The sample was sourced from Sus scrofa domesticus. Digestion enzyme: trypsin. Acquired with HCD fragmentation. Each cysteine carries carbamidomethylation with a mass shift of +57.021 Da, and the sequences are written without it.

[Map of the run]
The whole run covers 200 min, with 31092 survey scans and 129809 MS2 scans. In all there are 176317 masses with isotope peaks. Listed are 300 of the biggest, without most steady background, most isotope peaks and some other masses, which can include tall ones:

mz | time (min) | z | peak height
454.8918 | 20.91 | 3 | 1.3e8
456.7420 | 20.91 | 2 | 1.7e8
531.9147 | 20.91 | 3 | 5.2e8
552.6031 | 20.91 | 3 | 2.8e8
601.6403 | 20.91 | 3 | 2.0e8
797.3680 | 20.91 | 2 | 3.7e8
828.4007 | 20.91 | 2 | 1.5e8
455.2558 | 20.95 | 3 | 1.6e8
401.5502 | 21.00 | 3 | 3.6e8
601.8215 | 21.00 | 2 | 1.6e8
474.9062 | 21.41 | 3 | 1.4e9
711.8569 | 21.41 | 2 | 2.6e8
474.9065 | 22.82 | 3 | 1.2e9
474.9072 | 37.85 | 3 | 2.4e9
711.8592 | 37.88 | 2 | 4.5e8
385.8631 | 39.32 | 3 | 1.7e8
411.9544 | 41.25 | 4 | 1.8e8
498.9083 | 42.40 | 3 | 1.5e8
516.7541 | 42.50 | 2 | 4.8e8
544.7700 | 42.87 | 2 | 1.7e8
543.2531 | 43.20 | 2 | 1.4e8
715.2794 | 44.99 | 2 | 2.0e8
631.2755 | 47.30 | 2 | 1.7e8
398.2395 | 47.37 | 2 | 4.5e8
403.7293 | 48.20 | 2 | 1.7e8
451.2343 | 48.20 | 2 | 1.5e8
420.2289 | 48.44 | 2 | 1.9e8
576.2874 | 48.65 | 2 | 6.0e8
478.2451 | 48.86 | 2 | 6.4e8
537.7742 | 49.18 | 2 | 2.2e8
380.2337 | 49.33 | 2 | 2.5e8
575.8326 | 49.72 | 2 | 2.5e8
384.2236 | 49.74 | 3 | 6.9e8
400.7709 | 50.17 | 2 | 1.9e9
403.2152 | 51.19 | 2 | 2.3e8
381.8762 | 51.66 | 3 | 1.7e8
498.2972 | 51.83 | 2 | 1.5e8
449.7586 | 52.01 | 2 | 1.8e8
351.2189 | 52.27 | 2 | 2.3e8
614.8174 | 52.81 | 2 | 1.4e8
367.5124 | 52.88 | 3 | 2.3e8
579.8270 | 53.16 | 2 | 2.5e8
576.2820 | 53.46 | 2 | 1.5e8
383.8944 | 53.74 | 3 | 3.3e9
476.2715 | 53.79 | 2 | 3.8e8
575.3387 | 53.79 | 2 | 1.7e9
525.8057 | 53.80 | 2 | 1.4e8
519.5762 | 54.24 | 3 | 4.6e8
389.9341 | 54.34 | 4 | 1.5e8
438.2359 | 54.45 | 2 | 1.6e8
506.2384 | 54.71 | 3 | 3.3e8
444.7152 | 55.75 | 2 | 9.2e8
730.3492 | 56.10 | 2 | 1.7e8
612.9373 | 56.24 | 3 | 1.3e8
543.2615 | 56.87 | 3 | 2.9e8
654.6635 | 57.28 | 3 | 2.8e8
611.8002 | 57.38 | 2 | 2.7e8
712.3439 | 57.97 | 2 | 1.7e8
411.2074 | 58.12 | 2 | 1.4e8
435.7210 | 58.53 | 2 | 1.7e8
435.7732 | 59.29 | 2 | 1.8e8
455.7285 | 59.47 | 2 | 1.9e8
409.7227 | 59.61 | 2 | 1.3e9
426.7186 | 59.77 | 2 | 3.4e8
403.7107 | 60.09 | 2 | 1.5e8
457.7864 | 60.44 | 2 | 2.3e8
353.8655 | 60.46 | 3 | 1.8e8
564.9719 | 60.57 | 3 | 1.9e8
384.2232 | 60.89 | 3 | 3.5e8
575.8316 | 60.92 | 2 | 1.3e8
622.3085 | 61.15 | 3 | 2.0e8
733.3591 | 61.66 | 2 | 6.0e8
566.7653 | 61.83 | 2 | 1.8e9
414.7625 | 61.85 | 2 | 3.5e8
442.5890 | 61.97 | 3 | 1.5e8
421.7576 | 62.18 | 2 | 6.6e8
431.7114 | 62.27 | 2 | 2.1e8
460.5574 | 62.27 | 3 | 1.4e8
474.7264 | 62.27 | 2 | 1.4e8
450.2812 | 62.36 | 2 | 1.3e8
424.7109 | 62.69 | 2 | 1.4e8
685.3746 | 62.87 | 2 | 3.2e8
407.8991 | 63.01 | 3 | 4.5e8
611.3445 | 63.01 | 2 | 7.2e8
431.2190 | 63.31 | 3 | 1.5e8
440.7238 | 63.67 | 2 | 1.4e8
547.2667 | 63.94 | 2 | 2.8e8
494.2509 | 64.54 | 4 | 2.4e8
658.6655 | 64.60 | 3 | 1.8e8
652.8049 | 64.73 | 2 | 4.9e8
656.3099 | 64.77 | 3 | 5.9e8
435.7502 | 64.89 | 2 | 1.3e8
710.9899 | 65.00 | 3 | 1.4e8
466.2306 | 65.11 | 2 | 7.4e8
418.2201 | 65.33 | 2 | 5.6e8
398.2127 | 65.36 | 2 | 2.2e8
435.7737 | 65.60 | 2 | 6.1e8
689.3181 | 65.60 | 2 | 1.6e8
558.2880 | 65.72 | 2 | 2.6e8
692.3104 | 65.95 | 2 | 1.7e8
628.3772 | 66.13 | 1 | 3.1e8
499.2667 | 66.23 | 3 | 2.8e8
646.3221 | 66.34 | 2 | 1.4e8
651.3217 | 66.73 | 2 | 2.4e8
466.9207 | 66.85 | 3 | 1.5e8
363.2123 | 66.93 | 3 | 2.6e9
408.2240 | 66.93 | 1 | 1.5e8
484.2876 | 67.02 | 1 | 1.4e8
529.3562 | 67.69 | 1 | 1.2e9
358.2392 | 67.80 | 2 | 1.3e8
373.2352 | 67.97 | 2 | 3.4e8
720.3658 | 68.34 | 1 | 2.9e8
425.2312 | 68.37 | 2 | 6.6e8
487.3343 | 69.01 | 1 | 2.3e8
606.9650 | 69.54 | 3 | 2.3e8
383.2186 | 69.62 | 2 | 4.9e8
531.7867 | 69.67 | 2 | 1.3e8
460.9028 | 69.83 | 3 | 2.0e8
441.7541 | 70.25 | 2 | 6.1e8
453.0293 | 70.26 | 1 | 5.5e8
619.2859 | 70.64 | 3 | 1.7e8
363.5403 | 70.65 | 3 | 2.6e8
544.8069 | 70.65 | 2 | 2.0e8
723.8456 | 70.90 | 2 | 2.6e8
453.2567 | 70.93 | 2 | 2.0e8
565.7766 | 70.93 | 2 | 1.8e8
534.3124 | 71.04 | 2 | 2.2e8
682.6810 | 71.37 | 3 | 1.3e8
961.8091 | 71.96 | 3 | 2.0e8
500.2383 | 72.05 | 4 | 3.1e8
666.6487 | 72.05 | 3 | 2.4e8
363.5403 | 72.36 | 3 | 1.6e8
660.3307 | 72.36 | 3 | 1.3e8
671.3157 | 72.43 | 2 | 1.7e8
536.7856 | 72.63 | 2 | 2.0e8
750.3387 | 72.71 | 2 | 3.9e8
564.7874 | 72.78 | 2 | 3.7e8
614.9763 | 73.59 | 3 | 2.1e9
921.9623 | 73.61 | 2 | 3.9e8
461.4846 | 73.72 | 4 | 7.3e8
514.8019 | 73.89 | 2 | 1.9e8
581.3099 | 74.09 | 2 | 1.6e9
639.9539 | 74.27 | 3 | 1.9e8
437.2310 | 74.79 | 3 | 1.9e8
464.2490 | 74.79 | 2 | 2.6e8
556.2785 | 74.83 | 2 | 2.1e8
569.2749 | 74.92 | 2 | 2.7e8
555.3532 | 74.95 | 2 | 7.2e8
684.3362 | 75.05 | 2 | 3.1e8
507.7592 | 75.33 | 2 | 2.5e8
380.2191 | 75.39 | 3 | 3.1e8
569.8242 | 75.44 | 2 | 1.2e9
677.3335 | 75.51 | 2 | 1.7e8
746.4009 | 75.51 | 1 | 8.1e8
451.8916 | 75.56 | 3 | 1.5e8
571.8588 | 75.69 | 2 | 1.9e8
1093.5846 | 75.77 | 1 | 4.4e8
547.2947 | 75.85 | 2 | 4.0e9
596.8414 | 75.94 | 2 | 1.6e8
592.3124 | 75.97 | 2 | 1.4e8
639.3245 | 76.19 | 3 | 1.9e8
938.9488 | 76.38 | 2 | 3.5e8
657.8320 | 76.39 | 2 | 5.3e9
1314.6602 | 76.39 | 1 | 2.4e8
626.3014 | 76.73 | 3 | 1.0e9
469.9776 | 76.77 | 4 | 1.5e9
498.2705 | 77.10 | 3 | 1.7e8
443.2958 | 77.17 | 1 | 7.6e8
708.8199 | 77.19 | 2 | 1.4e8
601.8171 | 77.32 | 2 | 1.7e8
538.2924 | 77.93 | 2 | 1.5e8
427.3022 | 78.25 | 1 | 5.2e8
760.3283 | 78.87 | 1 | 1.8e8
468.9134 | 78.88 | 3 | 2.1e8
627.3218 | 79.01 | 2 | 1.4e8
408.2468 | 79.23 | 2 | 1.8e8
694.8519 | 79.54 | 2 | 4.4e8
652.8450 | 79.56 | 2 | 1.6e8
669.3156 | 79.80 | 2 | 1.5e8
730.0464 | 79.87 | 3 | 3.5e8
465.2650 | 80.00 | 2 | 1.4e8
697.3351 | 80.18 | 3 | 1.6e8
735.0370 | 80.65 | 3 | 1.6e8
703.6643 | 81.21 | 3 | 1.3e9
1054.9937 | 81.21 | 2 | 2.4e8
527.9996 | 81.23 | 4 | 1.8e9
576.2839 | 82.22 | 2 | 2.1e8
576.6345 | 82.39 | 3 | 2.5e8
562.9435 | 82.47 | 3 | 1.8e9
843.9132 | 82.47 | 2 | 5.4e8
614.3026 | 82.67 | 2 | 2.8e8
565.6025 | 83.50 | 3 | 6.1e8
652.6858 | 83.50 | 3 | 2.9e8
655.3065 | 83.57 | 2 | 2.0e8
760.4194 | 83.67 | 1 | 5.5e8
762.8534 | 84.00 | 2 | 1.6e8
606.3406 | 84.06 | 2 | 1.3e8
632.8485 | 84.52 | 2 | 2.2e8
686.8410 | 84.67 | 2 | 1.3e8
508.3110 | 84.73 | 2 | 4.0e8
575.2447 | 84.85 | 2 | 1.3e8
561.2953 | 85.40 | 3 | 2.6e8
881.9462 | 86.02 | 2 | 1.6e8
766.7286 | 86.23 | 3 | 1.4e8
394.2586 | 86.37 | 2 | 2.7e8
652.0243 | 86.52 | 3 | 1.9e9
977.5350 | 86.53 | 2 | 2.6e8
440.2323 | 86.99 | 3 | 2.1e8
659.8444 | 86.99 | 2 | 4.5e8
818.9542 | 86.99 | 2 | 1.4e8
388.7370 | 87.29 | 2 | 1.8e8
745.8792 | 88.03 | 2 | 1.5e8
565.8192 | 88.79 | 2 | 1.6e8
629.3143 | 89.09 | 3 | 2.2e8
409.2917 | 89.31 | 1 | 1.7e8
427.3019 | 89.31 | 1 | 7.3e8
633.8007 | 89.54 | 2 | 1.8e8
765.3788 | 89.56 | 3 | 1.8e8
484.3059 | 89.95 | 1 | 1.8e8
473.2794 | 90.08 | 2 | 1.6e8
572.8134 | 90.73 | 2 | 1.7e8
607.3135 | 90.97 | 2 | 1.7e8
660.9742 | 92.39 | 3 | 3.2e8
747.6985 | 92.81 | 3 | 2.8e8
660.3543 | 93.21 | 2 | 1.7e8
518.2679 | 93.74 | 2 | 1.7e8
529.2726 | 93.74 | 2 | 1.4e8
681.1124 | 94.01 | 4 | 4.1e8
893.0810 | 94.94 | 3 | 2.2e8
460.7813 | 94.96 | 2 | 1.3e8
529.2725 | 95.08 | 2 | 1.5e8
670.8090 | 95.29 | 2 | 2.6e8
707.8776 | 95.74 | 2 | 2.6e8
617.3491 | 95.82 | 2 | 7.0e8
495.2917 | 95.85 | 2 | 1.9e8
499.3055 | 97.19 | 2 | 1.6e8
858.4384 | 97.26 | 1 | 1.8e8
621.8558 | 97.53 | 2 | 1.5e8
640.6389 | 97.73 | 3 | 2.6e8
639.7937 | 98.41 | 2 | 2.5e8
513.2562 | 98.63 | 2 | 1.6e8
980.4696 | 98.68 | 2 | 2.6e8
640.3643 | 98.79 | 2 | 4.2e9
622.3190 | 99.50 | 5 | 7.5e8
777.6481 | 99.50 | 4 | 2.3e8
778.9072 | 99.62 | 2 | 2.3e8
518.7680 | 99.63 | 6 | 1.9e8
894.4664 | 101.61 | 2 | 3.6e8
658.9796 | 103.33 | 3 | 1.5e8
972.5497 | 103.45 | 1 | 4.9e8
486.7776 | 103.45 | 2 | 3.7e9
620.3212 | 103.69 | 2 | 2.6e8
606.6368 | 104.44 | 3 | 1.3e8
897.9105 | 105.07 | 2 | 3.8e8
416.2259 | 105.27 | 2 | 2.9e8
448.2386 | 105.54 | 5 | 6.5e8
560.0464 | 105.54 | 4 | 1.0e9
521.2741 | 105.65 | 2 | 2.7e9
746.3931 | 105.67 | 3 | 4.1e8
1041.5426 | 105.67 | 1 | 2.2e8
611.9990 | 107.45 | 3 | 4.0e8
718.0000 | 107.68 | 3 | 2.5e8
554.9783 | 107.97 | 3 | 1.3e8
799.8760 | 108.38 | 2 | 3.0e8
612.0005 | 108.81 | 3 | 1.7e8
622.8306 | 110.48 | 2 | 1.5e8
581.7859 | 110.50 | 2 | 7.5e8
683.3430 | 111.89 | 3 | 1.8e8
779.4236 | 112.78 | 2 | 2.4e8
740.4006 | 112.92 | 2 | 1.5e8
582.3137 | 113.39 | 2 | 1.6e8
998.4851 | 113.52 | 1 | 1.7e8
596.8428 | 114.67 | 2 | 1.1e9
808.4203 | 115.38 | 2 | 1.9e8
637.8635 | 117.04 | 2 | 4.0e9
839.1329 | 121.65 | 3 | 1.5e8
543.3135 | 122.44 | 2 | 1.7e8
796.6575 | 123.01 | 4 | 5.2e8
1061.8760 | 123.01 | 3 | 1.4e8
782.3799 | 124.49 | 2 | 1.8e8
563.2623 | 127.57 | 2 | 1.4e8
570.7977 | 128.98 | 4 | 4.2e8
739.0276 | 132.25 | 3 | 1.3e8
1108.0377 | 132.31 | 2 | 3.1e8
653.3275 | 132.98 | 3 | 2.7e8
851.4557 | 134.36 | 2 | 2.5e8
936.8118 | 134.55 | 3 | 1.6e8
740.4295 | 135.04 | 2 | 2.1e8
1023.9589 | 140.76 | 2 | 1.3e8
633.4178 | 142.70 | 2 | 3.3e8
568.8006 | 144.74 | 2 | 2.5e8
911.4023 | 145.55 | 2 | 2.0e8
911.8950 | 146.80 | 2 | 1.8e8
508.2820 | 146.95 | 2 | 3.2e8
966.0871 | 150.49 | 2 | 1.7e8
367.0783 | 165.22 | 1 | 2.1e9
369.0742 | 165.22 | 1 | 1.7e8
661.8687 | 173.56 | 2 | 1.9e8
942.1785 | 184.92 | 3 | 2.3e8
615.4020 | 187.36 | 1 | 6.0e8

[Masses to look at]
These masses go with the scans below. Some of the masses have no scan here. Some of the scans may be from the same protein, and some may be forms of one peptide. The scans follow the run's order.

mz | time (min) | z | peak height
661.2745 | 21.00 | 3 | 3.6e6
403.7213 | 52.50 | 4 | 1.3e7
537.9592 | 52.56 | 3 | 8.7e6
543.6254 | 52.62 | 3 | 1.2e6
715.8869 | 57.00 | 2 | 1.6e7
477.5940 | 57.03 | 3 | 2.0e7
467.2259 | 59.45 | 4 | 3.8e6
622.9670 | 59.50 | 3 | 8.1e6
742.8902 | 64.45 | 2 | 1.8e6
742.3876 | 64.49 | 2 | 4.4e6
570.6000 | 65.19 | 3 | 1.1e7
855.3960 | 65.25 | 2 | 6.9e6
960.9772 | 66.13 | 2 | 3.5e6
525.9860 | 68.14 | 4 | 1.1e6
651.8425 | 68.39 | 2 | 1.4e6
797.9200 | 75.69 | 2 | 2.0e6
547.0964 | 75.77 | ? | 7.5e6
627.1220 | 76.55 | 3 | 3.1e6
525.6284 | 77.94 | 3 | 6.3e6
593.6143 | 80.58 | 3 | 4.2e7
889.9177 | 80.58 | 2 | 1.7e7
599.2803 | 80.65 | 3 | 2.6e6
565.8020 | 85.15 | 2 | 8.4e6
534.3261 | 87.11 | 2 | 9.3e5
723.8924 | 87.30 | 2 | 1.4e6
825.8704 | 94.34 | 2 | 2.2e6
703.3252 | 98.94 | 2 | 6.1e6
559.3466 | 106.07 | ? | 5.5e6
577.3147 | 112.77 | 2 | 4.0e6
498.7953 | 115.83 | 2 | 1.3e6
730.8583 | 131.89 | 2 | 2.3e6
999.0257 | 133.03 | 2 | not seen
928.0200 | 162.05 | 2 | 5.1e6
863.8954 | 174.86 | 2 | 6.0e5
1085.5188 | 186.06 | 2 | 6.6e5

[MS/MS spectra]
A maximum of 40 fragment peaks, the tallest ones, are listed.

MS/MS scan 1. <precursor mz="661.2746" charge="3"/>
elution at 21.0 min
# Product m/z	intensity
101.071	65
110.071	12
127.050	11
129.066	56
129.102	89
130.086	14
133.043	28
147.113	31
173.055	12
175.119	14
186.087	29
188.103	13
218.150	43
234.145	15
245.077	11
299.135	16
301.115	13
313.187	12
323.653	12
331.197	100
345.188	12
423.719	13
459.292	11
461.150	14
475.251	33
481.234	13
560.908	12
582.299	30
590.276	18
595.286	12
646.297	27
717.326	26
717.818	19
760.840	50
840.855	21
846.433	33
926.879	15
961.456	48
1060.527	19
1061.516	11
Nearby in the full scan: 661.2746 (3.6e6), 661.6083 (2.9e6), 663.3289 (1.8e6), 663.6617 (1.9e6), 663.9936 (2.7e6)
Top hit: GAGDCSDEEVDGKADGAEAK as its M+1 isotope
Probability: 0.99
Close rivals: none
Protein: Myosin-9 (A0A8D1VBA7)
Fragment annotation:
129.102	y1-H2O
101.071	a2
129.066	b2
760.840	y15²⁺
961.456	y10
218.150	y2
846.433	y9
475.251	y5
147.113	y1
186.087	b3
133.043	C(cam) immonium
717.326	y14²⁺
840.855	y16²⁺
1060.527	y11
590.276	y6
926.879	y18²⁺
461.150	b5
130.086	y1-NH3
481.234	y10²⁺
423.719	y9²⁺
301.115	b4
595.286	y12²⁺
173.055	internal GD
245.077	internal DE

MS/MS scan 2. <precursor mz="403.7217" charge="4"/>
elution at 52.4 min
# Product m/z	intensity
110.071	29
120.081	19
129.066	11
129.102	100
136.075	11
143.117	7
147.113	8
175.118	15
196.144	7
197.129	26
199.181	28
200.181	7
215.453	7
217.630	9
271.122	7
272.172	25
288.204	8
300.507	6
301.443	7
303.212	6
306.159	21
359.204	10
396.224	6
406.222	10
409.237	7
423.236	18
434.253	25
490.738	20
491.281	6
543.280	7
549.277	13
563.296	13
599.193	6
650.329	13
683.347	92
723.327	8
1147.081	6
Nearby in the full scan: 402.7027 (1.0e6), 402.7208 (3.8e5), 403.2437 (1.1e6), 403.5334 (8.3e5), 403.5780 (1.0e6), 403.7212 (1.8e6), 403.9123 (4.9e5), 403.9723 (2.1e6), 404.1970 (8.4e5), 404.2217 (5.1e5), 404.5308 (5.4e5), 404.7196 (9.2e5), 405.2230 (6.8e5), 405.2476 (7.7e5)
Top hit: QIATLHAQVTDMRK
Probability: 0.90
Close rivals: none
Protein: Myosin-9 (A0A8D1VBA7)
Fragment annotation:
129.102	y1-H2O
110.071	H immonium
434.253	y3
423.236	b8-H2O²⁺
650.329	y5
549.277	y4
359.204	b7-H2O²⁺
217.630	y3²⁺
147.113	y1
543.280	y9²⁺
396.224	b4-H2O
303.212	y2

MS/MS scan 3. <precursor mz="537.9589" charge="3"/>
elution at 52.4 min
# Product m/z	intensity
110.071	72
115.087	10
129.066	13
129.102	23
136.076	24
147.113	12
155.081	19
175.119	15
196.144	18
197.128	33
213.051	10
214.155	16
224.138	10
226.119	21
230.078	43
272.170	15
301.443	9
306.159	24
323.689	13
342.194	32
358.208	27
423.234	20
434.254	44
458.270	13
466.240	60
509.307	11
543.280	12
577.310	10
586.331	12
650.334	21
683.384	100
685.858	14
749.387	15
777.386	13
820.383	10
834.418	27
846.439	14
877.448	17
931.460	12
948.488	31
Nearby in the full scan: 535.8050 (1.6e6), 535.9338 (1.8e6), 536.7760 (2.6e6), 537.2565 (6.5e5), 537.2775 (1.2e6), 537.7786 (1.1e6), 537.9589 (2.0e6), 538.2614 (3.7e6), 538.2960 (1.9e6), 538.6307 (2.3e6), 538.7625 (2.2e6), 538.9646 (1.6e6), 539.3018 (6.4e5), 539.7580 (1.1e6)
The same neutral mass as scan 2, in a different charge state and at about the same time. Shared peaks include that scan's y1, y3, y5 and y9²⁺.
Top hit: QIATLHAQVTDMRK
Probability: 0.99
Close rivals: none
Protein: Myosin-9 (A0A8D1VBA7)
Fragment annotation:
110.071	H immonium
466.240	y8-NH3²⁺
434.254	y3
948.488	y8
129.102	y1-H2O
650.334	y5
423.234	b8-H2O²⁺
877.448	y7
214.155	a2
749.387	y6
685.858	y12²⁺
846.439	b8-NH3
323.689	b6-H2O²⁺
147.113	y1
931.460	y8-NH3
543.280	y9²⁺
509.307	b5-H2O
224.138	b2-H2O

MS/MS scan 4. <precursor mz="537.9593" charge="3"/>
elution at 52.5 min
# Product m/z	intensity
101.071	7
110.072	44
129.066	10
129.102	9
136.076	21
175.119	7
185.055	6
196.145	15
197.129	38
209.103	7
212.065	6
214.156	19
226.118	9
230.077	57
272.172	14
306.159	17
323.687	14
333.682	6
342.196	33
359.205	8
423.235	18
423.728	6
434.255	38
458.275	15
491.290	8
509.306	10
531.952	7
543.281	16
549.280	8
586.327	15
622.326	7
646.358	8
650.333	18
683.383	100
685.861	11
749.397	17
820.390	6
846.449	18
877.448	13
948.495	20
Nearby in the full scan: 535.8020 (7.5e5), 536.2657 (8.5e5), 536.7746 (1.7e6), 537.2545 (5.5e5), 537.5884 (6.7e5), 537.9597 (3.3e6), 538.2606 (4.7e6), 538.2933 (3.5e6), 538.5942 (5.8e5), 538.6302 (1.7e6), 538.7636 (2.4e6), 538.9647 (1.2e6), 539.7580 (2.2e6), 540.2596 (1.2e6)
Same precursor as scan 3 and at about the same time. The peaks in common include that scan's y3, y5, y6, y7, y8, y9²⁺ and y12²⁺.
Top hit: QIATLHAQVTDMRK
Probability: 0.99
Close rivals: none
Protein: Myosin-9 (A0A8D1VBA7)
Fragment annotation:
110.072	H immonium
434.255	y3
948.495	y8
214.156	a2
846.449	b8-NH3
423.235	b8-H2O²⁺
650.333	y5
749.397	y6
543.281	y9²⁺
323.687	b6-H2O²⁺
877.448	y7
685.861	y12²⁺
509.306	b5-H2O
129.102	y1-H2O
646.358	b6-H2O
359.205	b7-H2O²⁺
549.280	y4
531.952	precursor-H2O³⁺
209.103	internal HA
101.071	a1
423.728	b8-NH3²⁺

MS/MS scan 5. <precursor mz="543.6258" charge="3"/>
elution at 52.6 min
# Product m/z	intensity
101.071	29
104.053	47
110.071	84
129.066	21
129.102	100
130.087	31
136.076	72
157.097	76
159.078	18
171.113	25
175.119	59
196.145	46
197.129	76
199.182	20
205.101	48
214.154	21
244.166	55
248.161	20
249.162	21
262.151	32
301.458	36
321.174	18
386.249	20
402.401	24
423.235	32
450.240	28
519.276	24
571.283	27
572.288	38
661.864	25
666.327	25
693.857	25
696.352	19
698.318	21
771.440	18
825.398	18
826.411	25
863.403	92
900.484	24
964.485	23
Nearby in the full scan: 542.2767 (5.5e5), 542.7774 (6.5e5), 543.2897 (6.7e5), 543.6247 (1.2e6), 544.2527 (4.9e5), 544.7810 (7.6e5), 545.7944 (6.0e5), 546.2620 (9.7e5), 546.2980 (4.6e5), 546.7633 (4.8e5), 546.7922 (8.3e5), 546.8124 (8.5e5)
Top hit: QIATLHAQVTDM[+15.9949]RK as its M+1 isotope
Probability: 0.55
Close rivals: none
Protein: Myosin-9 (A0A8D1VBA7), if the peptide is right
Fragment annotation:
129.102	y1-H2O
110.071	H immonium
104.053	M immonium
423.235	b8-H2O²⁺
130.087	y1-NH3
101.071	a1
666.327	y5
661.864	y12-CH4SO²⁺
693.857	y12²⁺
900.484	y8-CH4SO
964.485	y8
214.154	a2
386.249	y3-CH4SO

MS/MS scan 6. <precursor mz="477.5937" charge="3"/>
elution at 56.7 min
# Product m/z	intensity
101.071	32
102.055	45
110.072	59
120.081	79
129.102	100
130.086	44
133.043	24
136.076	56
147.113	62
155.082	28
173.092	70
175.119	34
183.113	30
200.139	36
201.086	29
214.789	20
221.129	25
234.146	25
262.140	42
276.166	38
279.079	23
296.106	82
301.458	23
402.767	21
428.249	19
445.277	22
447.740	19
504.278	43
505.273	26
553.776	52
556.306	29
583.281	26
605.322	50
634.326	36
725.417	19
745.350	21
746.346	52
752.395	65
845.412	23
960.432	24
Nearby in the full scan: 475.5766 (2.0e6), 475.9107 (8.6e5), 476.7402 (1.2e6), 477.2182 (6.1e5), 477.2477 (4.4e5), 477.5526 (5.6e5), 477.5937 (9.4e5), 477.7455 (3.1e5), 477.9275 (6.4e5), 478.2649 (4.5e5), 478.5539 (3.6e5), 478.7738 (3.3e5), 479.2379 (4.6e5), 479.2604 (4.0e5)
Top hit: KVEAQLQEMQVK
Probability: 0.90
Close rivals: none
Protein: Myosin-9 (A0A8D1VBA7)
Fragment annotation:
129.102	y1-H2O
147.113	y1
102.055	E immonium
130.086	y1-NH3
634.326	y5
101.071	Q immonium
556.306	b5
505.273	y4
745.350	y6-NH3
428.249	b4

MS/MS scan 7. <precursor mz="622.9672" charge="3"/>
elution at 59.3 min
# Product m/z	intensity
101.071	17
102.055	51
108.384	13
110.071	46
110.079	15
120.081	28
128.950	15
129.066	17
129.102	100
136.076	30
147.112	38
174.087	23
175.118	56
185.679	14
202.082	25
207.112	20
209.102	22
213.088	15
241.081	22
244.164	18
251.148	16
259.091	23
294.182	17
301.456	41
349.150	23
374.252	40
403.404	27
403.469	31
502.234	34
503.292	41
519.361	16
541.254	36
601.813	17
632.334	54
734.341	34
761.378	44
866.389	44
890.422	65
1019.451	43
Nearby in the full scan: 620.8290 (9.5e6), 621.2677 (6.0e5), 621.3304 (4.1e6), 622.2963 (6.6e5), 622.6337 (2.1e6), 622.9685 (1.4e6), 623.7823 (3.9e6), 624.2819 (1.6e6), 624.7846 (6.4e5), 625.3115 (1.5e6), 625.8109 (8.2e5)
Top hit: NSFKEQLEEEEEAKR as its M+1 isotope
Probability: 0.99
Close rivals: none
Protein: Myosin-9 (A0A8D1VBA7)
Fragment annotation:
890.422	y7
175.118	y1
632.334	y5
102.055	E immonium
761.378	y6
1019.451	y8
503.292	y4
374.252	y3
734.341	b6
120.081	F immonium
202.082	b2
174.087	a2
349.150	b3
101.071	Q immonium

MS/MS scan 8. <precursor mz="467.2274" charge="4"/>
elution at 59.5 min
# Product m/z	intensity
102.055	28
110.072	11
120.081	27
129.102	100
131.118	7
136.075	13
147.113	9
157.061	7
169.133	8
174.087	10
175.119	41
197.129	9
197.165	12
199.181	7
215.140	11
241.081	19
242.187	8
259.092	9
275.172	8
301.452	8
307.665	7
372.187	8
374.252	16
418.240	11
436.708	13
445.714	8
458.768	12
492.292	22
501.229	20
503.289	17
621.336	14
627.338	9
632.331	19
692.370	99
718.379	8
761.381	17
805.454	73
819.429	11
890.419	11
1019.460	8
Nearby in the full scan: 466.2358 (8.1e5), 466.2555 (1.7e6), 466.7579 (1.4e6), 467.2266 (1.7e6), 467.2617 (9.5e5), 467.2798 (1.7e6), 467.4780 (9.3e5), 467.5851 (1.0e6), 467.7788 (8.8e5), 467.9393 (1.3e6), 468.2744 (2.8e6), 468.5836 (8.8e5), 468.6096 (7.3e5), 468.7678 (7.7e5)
Top hit: NSFKEQLEEEEEAKR
Probability: 0.99
Close rivals: none
Protein: Myosin-9 (A0A8D1VBA7)
Fragment annotation:
175.119	y1
102.055	E immonium
120.081	F immonium
501.229	y8-H2O²⁺
632.331	y5
761.381	y6
503.289	y4
374.252	y3
436.708	y7-H2O²⁺
890.419	y7
174.087	a2
1019.460	y8
372.187	y6-H2O²⁺
445.714	y7²⁺
307.665	y5-H2O²⁺

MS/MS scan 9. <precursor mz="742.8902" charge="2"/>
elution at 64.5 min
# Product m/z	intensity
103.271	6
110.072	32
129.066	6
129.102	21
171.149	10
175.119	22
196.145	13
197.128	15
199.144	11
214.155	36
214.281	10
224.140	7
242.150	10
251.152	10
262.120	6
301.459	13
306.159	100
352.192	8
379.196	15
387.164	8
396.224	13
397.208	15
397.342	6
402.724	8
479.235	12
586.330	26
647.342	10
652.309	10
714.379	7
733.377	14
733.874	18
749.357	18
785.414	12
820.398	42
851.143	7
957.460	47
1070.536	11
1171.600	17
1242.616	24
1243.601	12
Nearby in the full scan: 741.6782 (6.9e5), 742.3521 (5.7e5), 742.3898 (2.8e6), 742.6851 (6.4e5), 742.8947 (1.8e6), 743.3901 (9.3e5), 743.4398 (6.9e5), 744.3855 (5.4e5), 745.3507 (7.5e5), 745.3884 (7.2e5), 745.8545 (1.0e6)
Top hit: QIATLHAQVTDMR as its M+1 isotope
Probability: 0.99
Close rivals: none
Protein: Myosin-9 (A0A8D1VBA7)
Fragment annotation:
306.159	y2
957.460	y8
820.398	y7
214.155	a2
110.072	H immonium
1242.616	y11
175.119	y1
749.357	y6
733.874	precursor-NH3²⁺
1171.600	y10
397.208	b4-NH3
733.377	precursor-H2O²⁺
396.224	b4-H2O
479.235	y8²⁺
1070.536	y9
251.152	internal LH
647.342	b6-NH3
242.150	b2
224.140	b2-H2O

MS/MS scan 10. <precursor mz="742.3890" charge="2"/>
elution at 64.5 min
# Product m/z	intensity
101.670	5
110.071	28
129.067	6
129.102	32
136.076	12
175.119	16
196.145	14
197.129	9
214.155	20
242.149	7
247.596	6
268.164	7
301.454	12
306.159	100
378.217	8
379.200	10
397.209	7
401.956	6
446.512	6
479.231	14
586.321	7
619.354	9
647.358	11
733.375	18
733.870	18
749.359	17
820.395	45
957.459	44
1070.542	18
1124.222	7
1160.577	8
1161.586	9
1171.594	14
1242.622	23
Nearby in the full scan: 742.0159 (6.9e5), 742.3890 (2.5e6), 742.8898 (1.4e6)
Against scan 3, the neutral mass is about 128.09 Da lighter. Shifted by that mass, divided by the ion's charge: scan 3's y3 to 306.159 (y2 here), y7 to 749.359 (y6 here), y8 to 820.395 (y7 here), y9²⁺ to 479.231 (y8²⁺ here).
Top hit: QIATLHAQVTDMR
Probability: 0.99
Close rivals: none
Protein: Myosin-9 (A0A8D1VBA7)
Fragment annotation:
306.159	y2
820.395	y7
957.459	y8
110.071	H immonium
1242.622	y11
214.155	a2
1070.542	y9
733.870	precursor-NH3²⁺
733.375	precursor-H2O²⁺
749.359	y6
175.119	y1
1171.594	y10
479.231	y8²⁺
647.358	b6-NH3
1161.586	b11-NH3
242.149	b2
397.209	b4-NH3

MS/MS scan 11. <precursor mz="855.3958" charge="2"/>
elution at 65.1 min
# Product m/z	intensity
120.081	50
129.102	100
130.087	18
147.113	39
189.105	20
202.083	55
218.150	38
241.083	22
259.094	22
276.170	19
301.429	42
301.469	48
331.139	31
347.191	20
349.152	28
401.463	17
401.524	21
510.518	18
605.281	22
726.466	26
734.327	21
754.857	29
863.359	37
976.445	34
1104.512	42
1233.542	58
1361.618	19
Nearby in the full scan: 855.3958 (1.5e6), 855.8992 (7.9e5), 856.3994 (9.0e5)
Compared with scan 8, the neutral mass is about 156.10 Da lighter. Shifted by that mass: scan 8's y3 to 218.150 (y2 here), y4 to 347.191 (y3 here), y6 to 605.281 (y5 here), y7 to 734.327 (y6 here), y8 to 863.359 (y7 here).
Top hit: NSFKEQLEEEEEAK
Probability: 0.99
Close rivals: none
Protein: Myosin-9 (A0A8D1VBA7)
Fragment annotation:
129.102	y1-H2O
1233.542	y10
202.083	b2
120.081	F immonium
1104.512	y9
147.113	y1
218.150	y2
863.359	y7
976.445	y8
331.139	b3-H2O
754.857	y12²⁺
349.152	b3
259.094	internal EE
605.281	y5
241.083	internal EE-H2O
734.327	y6
347.191	y3
1361.618	y11
276.170	internal FK
130.087	y1-NH3

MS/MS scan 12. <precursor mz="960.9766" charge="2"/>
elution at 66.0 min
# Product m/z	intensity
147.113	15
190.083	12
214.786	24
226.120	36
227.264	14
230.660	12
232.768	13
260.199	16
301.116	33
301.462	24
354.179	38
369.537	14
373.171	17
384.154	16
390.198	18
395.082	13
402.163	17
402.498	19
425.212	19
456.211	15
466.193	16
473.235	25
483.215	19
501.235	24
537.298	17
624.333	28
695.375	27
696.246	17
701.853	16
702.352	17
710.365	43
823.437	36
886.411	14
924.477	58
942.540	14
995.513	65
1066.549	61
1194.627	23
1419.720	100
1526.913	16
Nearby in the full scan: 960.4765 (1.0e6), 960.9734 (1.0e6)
Top hit: VTN[+0.9840]GQPQQAATGAASGGYIK as its M+1 isotope
Probability: 0.90
Close rivals: none
Protein: Synaptosomal-associated protein (SNAP23, A0A287AHK8)
Fragment annotation:
1419.720	y15
995.513	y11
1066.549	y12
924.477	y10
710.365	y15²⁺
354.179	internal QPQ
823.437	y9
226.120	internal QP
301.116	internal N[+0.9840]GQ
624.333	y6
695.375	y7
473.235	a5
501.235	b5
483.215	b5-H2O
425.212	internal PQQA
373.171	b4
537.298	y5
402.163	internal TN[+0.9840]GQ
702.352	y15-NH3²⁺ iso1
701.853	y15-NH3²⁺
260.199	y2
147.113	y1

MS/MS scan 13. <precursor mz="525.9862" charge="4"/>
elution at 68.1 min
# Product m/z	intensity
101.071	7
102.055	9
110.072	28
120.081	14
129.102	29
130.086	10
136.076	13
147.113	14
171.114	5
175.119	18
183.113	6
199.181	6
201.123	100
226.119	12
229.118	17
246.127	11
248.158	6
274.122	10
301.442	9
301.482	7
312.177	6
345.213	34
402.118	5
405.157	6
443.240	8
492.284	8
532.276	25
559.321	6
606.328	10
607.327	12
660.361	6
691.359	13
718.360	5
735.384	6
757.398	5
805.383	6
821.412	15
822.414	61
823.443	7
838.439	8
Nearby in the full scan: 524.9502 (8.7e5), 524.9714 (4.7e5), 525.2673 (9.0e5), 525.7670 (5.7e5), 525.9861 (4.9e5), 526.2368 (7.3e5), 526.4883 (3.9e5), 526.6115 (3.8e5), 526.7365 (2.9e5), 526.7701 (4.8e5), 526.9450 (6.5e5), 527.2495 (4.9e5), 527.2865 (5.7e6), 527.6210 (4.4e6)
Top hit: CLMTSENSDPQFHLEHR
Probability: 0.90
Close rivals: none
Protein: Guanylate cyclase soluble subunit beta-1 (GUCY1B1, A0A8D0M8W6)
Fragment annotation:
110.072	H immonium
532.276	y8²⁺
175.119	y1
821.412	y6-NH3
120.081	F immonium
691.359	y5
246.127	a2
274.122	b2
102.055	E immonium
838.439	y6
101.071	Q immonium
405.157	b3
312.177	y2

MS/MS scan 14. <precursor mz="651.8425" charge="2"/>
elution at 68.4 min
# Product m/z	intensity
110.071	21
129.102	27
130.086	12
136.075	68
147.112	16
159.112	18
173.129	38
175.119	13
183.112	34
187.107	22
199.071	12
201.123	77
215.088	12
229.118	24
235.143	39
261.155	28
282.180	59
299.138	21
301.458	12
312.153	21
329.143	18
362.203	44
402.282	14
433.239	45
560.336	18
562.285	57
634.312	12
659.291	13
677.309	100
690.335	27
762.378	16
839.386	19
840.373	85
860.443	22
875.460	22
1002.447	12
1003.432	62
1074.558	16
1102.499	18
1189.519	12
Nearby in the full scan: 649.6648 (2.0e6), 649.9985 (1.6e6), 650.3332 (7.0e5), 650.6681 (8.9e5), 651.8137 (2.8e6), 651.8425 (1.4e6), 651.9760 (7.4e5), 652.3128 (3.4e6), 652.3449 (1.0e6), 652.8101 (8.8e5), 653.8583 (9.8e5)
Top hit: VEAQLQEMQVK
Probability: 0.99
Close rivals: none
Protein: Myosin-9 (A0A8D1VBA7)
Fragment annotation:
201.123	a2
129.102	y1-H2O
229.118	b2
875.460	y7
762.378	y6
147.112	y1
1074.558	y9
130.086	y1-NH3

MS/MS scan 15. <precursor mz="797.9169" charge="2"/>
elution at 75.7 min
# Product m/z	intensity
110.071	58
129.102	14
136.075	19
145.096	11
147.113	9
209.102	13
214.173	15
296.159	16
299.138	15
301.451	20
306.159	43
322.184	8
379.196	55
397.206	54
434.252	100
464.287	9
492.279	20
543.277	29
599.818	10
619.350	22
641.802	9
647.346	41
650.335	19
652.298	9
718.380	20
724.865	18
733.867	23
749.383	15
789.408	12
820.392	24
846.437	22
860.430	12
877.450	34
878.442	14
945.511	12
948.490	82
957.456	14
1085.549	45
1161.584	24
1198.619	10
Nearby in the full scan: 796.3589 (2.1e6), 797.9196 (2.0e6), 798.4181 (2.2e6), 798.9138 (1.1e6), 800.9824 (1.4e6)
Against scan 3, the neutral mass is about 17.04 Da lighter. Recurring here: scan 3's y1, y3, y5, y6, y7, y8 and y9²⁺.
Top hit: [-17.0265]-QIATLHAQVTDMRK
Probability: 0.90
Close rivals: none
Protein: Myosin-9 (A0A8D1VBA7)
Fragment annotation:
434.252	y3
948.490	y8
110.071	H immonium
379.196	b4-H2O
397.206	b4
1085.549	y9
647.346	b6
877.450	y7
543.277	y9²⁺
1161.584	b11
846.437	b8
619.350	a6
492.279	b5-H2O
718.380	b7
650.335	y5
724.865	b13²⁺
296.159	b3
749.383	y6
129.102	y1-H2O
209.102	internal HA
789.408	precursor-NH3²⁺
860.430	y7-NH3
945.511	b9
1198.619	y10
599.818	y10²⁺
147.113	y1
322.184	internal LHA

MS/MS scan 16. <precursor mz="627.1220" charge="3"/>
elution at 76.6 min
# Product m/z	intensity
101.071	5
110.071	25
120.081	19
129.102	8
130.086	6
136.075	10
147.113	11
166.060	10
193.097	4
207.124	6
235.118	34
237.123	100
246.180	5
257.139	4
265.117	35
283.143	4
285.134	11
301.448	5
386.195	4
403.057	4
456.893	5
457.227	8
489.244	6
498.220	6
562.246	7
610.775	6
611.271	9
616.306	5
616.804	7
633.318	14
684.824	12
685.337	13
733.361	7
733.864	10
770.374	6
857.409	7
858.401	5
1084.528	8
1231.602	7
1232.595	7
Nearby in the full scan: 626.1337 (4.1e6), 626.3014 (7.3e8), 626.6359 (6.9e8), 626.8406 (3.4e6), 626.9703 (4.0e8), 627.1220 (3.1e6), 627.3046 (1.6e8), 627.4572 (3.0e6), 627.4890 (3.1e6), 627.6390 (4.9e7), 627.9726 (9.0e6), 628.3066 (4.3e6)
Top hit: unidentified

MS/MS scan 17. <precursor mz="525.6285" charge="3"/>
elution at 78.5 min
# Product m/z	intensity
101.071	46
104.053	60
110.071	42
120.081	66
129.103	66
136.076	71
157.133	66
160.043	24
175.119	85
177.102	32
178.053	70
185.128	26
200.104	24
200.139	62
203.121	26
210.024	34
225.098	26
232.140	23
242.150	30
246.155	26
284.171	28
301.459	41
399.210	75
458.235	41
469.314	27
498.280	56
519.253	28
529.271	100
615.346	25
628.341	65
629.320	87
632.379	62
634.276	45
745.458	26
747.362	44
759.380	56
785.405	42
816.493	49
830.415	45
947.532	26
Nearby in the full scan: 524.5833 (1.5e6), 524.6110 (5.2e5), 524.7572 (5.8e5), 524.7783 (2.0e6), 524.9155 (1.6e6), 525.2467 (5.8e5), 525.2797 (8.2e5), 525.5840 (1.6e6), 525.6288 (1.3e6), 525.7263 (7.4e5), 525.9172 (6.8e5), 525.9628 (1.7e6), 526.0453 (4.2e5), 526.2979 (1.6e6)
Top hit: KVIQYLAMVASSHK
Probability: 0.99
Close rivals: none
Protein: a variant or close relative of Myosin-9 (A0A8D1VBA7)
Fragment annotation:
529.271	y5
136.076	Y immonium
129.103	y1-H2O
157.133	internal LA-CO
628.341	y6
632.379	b5
104.053	M immonium
759.380	y7
816.493	b7
101.071	Q immonium
830.415	y8
110.071	H immonium
458.235	y4
177.102	y3-H2O²⁺
242.150	internal IQ
284.171	y2
469.314	b4
745.458	b6
947.532	b8
185.128	internal LA
225.098	internal SH
615.346	b5-NH3

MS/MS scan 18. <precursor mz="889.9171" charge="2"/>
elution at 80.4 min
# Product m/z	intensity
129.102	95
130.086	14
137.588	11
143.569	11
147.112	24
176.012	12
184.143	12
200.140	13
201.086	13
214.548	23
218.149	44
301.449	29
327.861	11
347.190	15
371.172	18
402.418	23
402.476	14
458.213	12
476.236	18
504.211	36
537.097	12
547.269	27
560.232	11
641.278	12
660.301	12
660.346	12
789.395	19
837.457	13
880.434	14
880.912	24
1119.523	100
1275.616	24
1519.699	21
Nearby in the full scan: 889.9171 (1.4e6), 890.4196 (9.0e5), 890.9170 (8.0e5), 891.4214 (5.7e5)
Top hit: KMEDGVGCLELAEEAK
Probability: 0.99
Close rivals: none
Protein: Myosin-9 (A0A8D1VBA7)
Fragment annotation:
1119.523	y10
129.102	y1-H2O
218.149	y2
504.211	b4
547.269	y5
1275.616	y12
880.912	precursor-H2O²⁺
147.112	y1
1519.699	y14
789.395	y7
371.172	b3-H2O
476.236	y4
347.190	y3
130.086	y1-NH3
201.086	internal AE
200.140	y2-H2O
660.346	y6
660.301	b6

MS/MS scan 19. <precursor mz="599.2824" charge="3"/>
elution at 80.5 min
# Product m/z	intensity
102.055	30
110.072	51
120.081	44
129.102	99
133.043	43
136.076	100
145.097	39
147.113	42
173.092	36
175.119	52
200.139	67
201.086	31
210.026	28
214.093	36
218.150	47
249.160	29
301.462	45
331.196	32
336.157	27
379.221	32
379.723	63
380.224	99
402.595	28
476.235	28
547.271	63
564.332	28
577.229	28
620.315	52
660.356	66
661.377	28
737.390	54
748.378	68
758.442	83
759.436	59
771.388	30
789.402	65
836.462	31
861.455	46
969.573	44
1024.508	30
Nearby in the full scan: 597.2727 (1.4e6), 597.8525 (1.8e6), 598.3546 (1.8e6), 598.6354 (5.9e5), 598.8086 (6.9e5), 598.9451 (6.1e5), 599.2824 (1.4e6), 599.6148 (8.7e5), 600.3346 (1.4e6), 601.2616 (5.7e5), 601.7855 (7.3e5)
Top hit: KM[+15.9949]EDGVGCLELAEEAK as its M+1 isotope
Probability: 0.90
Close rivals: none
Protein: Myosin-9 (A0A8D1VBA7)
Fragment annotation:
129.102	y1-H2O
200.139	y2-H2O
660.356	y6
789.402	y7
547.271	y5
218.150	y2
133.043	C(cam) immonium
147.113	y1
102.055	E immonium
771.388	y7-H2O
476.235	y4
577.229	b5

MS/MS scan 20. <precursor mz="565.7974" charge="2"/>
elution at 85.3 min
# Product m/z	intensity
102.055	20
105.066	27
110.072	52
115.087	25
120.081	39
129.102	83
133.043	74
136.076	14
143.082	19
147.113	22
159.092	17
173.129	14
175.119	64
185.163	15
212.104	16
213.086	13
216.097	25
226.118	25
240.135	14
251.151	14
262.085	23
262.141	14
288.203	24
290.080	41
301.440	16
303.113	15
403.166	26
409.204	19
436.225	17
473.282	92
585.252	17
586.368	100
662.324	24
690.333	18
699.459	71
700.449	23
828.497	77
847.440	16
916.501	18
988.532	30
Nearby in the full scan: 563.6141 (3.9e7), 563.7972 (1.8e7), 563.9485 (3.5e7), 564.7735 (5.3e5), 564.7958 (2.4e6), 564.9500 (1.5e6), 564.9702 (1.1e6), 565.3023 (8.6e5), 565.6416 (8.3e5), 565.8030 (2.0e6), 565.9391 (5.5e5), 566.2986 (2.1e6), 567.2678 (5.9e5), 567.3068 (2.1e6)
Top hit: AACELLGQLR
Probability: 0.90
Close rivals: none
Protein: adenine phosphoribosyltransferase (APRT, A0A8D0UKX3)
Fragment annotation:
586.368	y5
473.282	y4
828.497	y7
133.043	C(cam) immonium
699.459	y6
175.119	y1
290.080	internal CE
988.532	y8
403.166	internal CEL
115.087	a2
288.203	y2
262.085	internal CE-CO
102.055	E immonium
143.082	b2
303.113	b3

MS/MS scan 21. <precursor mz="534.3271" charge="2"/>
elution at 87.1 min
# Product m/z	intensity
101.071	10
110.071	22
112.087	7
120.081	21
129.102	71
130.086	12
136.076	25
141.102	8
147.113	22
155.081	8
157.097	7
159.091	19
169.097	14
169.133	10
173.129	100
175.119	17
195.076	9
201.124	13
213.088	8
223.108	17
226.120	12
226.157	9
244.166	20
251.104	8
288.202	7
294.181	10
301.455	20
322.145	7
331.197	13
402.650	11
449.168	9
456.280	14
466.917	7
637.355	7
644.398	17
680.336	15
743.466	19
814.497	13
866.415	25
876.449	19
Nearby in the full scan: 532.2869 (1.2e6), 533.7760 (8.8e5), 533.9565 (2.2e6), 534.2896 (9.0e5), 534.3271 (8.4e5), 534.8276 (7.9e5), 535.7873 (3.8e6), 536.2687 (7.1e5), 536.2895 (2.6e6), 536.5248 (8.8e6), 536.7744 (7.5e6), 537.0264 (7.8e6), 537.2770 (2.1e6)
Top hit: VGPAVELALAK
Probability: 0.99
Close rivals: none
Protein: Guanylate cyclase (A0A480TN71)
Fragment annotation:
129.102	a2
147.113	y1
743.466	y7
644.398	y6
456.280	y9²⁺
814.497	y8
201.124	y2-NH3
130.086	y1-NH3
226.120	internal GPA
226.157	a3
157.097	b2

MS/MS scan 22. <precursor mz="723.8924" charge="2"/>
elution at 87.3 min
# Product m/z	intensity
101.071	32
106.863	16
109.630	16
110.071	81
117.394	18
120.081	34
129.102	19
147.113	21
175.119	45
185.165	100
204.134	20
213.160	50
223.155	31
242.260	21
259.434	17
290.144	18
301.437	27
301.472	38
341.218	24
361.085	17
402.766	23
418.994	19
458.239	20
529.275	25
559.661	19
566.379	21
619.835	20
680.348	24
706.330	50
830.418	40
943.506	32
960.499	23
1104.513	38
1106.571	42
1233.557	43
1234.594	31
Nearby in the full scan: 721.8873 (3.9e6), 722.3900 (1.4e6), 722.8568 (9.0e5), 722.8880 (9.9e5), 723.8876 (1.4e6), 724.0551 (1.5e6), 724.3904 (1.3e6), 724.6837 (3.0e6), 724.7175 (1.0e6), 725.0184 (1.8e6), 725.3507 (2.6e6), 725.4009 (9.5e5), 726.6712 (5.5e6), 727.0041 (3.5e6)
Against scan 17, this peptide measures about 128.09 Da lighter. Recurring here: that scan's y4, y5 and y8. Moved by the same mass: scan 17's b4 to 341.218 (b3 here).
Top hit: VIQYLAMVASSHK
Probability: 0.99
Close rivals: none
Protein: a variant or close relative of Myosin-9 (A0A8D1VBA7)
Fragment annotation:
185.165	a2
110.071	H immonium
213.160	b2
1106.571	y10
830.418	y8
943.506	y9
101.071	Q immonium
529.275	y5
341.218	b3
147.113	y1
458.239	y4
129.102	y1-H2O

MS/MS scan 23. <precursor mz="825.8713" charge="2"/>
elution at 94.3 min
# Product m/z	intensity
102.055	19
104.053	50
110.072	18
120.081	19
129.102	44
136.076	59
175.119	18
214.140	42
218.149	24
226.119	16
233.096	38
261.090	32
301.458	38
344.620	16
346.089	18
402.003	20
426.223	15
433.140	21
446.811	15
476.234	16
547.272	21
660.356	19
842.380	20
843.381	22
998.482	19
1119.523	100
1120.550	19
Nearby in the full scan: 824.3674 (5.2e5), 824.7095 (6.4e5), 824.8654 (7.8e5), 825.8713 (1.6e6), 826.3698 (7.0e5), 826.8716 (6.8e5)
Compared with scan 18, this peptide measures about 128.09 Da lighter. The peaks in common include that scan's y2, y4, y5 and y6.
Top hit: MEDGVGCLELAEEAK
Probability: 0.99
Close rivals: none
Protein: Myosin-9 (A0A8D1VBA7)
Fragment annotation:
104.053	M immonium
129.102	y1-H2O
233.096	a2
261.090	b2
218.149	y2
433.140	b4
547.272	y5
102.055	E immonium
660.356	y6
476.234	y4

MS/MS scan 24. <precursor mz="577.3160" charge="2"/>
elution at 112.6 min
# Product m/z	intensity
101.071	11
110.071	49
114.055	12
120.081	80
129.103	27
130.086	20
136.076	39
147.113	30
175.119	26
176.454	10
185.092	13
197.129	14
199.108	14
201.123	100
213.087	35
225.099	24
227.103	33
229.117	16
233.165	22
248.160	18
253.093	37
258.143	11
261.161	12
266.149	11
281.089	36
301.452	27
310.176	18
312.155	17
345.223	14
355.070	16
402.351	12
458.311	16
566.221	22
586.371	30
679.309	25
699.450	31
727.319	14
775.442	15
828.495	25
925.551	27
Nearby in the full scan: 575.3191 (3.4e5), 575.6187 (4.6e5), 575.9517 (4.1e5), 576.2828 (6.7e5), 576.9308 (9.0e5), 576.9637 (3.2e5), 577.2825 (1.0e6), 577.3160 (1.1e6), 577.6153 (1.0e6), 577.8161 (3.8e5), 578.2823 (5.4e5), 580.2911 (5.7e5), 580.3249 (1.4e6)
Top hit: [+42.0106]-ADPELQLVAR
Probability: 0.99
Close rivals: none
Protein: adenine phosphoribosyltransferase (APRT, A0A8D0UKX3)
Fragment annotation:
699.450	y6
586.371	y5
925.551	y8
175.119	y1
828.495	y7
458.311	y4
345.223	y3
114.055	b1
101.071	Q immonium

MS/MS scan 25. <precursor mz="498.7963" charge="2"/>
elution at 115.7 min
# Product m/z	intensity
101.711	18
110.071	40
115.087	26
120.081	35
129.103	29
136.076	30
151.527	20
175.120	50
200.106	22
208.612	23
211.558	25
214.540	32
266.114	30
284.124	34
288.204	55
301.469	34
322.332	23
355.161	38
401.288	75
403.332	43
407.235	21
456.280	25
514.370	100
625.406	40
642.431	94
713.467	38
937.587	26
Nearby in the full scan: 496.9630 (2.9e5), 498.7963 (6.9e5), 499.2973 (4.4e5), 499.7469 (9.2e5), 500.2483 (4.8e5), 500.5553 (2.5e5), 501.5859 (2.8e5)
Top hit: [-17.0265]-QTAAQLILR
Probability: 0.99
Close rivals: none
Protein: Core histone macro-H2A (A0A480IQL7)
Fragment annotation:
514.370	y4
642.431	y5
401.288	y3
288.204	y2
175.120	y1
625.406	y5-NH3
713.467	y6
355.161	b4
284.124	b3
266.114	b3-H2O

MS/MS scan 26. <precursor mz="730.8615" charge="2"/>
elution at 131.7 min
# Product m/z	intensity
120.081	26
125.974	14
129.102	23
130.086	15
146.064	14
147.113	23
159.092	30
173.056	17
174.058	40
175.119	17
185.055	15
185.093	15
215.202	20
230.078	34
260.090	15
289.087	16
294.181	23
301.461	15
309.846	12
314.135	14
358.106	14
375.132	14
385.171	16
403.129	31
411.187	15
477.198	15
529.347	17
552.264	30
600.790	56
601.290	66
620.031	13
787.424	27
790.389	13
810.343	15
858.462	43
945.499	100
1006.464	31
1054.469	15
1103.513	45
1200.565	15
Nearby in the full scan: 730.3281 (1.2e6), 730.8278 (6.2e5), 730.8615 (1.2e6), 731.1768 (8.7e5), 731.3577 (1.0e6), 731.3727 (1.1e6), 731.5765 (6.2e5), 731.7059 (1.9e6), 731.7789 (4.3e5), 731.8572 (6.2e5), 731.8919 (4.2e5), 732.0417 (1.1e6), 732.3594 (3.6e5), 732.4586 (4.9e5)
Top hit: [+42.0106]-MDNLSAEELQLR
Probability: 0.90
Close rivals: none
Protein: Synaptosomal-associated protein (SNAP23, A0A287AHK8)
Fragment annotation:
945.499	y8
858.462	y7
174.058	b1
403.129	b3
787.424	y6
175.119	y1
529.347	y4
289.087	b2
146.064	a1
375.132	a3

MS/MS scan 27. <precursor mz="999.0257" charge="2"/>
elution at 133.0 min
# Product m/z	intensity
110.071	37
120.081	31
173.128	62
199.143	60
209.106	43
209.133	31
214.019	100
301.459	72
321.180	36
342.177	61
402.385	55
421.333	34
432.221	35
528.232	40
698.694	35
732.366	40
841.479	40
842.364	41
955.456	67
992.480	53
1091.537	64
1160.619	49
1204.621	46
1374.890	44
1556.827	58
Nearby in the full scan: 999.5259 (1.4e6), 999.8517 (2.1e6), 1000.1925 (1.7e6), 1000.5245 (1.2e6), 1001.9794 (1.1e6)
Top hit: VVGGQPAEVGDFPWQVAIK
Probability: 0.60
Close rivals: none
Protein: Complement factor I (A0A4X1UZG4), if the peptide is right
Fragment annotation:
342.177	internal VGGQ
199.143	b2
1556.827	y14
992.480	b11-NH3
1160.619	y10
841.479	y7
120.081	F immonium

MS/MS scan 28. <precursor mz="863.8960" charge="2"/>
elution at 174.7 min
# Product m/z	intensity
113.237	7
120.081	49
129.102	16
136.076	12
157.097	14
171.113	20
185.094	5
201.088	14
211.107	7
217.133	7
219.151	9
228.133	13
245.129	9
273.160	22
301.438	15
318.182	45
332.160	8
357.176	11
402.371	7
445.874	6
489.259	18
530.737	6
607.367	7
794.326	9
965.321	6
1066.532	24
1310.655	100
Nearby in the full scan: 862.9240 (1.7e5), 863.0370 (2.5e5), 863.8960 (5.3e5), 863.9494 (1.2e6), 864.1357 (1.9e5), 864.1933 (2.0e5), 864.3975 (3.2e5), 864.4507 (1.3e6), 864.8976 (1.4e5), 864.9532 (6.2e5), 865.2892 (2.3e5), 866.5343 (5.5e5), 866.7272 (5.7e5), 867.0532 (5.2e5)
Top hit: [+43.0058]-IAEFTTNLMEEEEK
Probability: 0.40
Close rivals: none
Protein: Myosin-9 (A0A8D1VBA7), if the peptide is right
Fragment annotation:
120.081	F immonium
129.102	a1
157.097	b1
228.133	b2
357.176	b3
794.326	y6

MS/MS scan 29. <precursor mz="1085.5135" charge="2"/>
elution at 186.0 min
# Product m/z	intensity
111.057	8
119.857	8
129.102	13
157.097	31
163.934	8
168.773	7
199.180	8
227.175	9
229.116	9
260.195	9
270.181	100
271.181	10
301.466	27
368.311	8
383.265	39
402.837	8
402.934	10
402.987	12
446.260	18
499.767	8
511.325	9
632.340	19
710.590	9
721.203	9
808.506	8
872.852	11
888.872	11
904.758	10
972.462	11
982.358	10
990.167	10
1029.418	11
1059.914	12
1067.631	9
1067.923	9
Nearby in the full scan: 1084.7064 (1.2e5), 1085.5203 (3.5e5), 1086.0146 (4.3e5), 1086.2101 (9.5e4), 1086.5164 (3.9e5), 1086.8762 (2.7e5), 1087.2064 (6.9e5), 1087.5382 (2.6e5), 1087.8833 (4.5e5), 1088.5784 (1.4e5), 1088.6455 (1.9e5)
Top hit: [+43.0058]-LLLAGYDDFNCNVWDALK
Probability: 0.40
Close rivals: none
Protein: Guanine nucleotide binding protein (G protein), beta polypeptide 1 (GNB1, A0A0B8RZJ8), if the peptide is right
Fragment annotation:
270.181	b2
383.265	b3
157.097	b1
632.340	y5
446.260	y4
129.102	a1
260.195	y2
227.175	internal LL
511.325	b5
199.180	internal LL-CO

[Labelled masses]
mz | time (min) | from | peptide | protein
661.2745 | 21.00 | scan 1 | GAGDCSDEEVDGKADGAEAK as its M+1 isotope | Myosin-9 (A0A8D1VBA7)
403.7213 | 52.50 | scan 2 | QIATLHAQVTDMRK | Myosin-9 (A0A8D1VBA7)
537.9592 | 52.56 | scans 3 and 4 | QIATLHAQVTDMRK | Myosin-9 (A0A8D1VBA7)
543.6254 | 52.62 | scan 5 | QIATLHAQVTDM[+15.9949]RK as its M+1 isotope (uncertain) | Myosin-9 (A0A8D1VBA7), if the peptide is right
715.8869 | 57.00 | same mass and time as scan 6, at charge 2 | KVEAQLQEMQVK | Myosin-9 (A0A8D1VBA7)
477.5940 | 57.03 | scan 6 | KVEAQLQEMQVK | Myosin-9 (A0A8D1VBA7)
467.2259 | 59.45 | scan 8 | NSFKEQLEEEEEAKR | Myosin-9 (A0A8D1VBA7)
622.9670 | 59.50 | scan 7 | NSFKEQLEEEEEAKR as its M+1 isotope | Myosin-9 (A0A8D1VBA7)
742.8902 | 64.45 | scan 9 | QIATLHAQVTDMR as its M+1 isotope | Myosin-9 (A0A8D1VBA7)
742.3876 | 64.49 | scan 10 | QIATLHAQVTDMR | Myosin-9 (A0A8D1VBA7)
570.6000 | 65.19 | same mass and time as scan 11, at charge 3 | NSFKEQLEEEEEAK | Myosin-9 (A0A8D1VBA7)
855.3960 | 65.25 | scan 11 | NSFKEQLEEEEEAK | Myosin-9 (A0A8D1VBA7)
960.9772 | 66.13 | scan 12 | VTN[+0.9840]GQPQQAATGAASGGYIK as its M+1 isotope | SNAP23
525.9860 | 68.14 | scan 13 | CLMTSENSDPQFHLEHR | GUCY1B1
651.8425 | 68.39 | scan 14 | VEAQLQEMQVK | Myosin-9 (A0A8D1VBA7)
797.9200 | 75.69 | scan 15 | [-17.0265]-QIATLHAQVTDMRK | Myosin-9 (A0A8D1VBA7)
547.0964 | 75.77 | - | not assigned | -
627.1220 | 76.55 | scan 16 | not assigned | -
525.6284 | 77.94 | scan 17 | KVIQYLAMVASSHK | a variant or close relative of Myosin-9 (A0A8D1VBA7)
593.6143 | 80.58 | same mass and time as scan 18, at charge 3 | KMEDGVGCLELAEEAK | Myosin-9 (A0A8D1VBA7)
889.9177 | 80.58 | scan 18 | KMEDGVGCLELAEEAK | Myosin-9 (A0A8D1VBA7)
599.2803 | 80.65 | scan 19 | KM[+15.9949]EDGVGCLELAEEAK as its M+1 isotope | Myosin-9 (A0A8D1VBA7)
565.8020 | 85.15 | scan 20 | AACELLGQLR | APRT
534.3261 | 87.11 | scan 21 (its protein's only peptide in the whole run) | VGPAVELALAK | Guanylate cyclase (A0A480TN71) (rests on one peptide)
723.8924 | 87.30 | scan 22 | VIQYLAMVASSHK | a variant or close relative of Myosin-9 (A0A8D1VBA7)
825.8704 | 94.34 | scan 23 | MEDGVGCLELAEEAK | Myosin-9 (A0A8D1VBA7)
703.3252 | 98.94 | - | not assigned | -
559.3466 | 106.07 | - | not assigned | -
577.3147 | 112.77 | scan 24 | [+42.0106]-ADPELQLVAR | APRT
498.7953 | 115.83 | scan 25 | [-17.0265]-QTAAQLILR | Core histone macro-H2A (A0A480IQL7)
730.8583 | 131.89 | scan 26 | [+42.0106]-MDNLSAEELQLR | SNAP23
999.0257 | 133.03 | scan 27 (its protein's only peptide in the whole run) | VVGGQPAEVGDFPWQVAIK (uncertain) | Complement factor I (A0A4X1UZG4), if the peptide is right (rests on one peptide)
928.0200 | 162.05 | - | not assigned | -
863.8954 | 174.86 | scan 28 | [+43.0058]-IAEFTTNLMEEEEK (only a guess) | Myosin-9 (A0A8D1VBA7), if the peptide is right
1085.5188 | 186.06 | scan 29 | [+43.0058]-LLLAGYDDFNCNVWDALK (only a guess) | GNB1, if the peptide is right

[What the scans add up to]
- Scans 1, 2, 3, 4, 6, 7, 8, 9, 10, 11, 14, 15, 17, 18, 19, 22 and 23: 11 peptides of Myosin-9 (A0A8D1VBA7) or of its close relatives. Scans 5 and 28 may belong here too.
- Scans 12 and 26: 2 peptides of Synaptosomal-associated protein (SNAP23, A0A287AHK8). These scans cover residues 1-12 and 133-152 of its 222 residues.
- Scans 20 and 24: 2 peptides of adenine phosphoribosyltransferase (APRT, A0A8D0UKX3). These scans cover residues 2-11 and 202-211 of its 244 residues.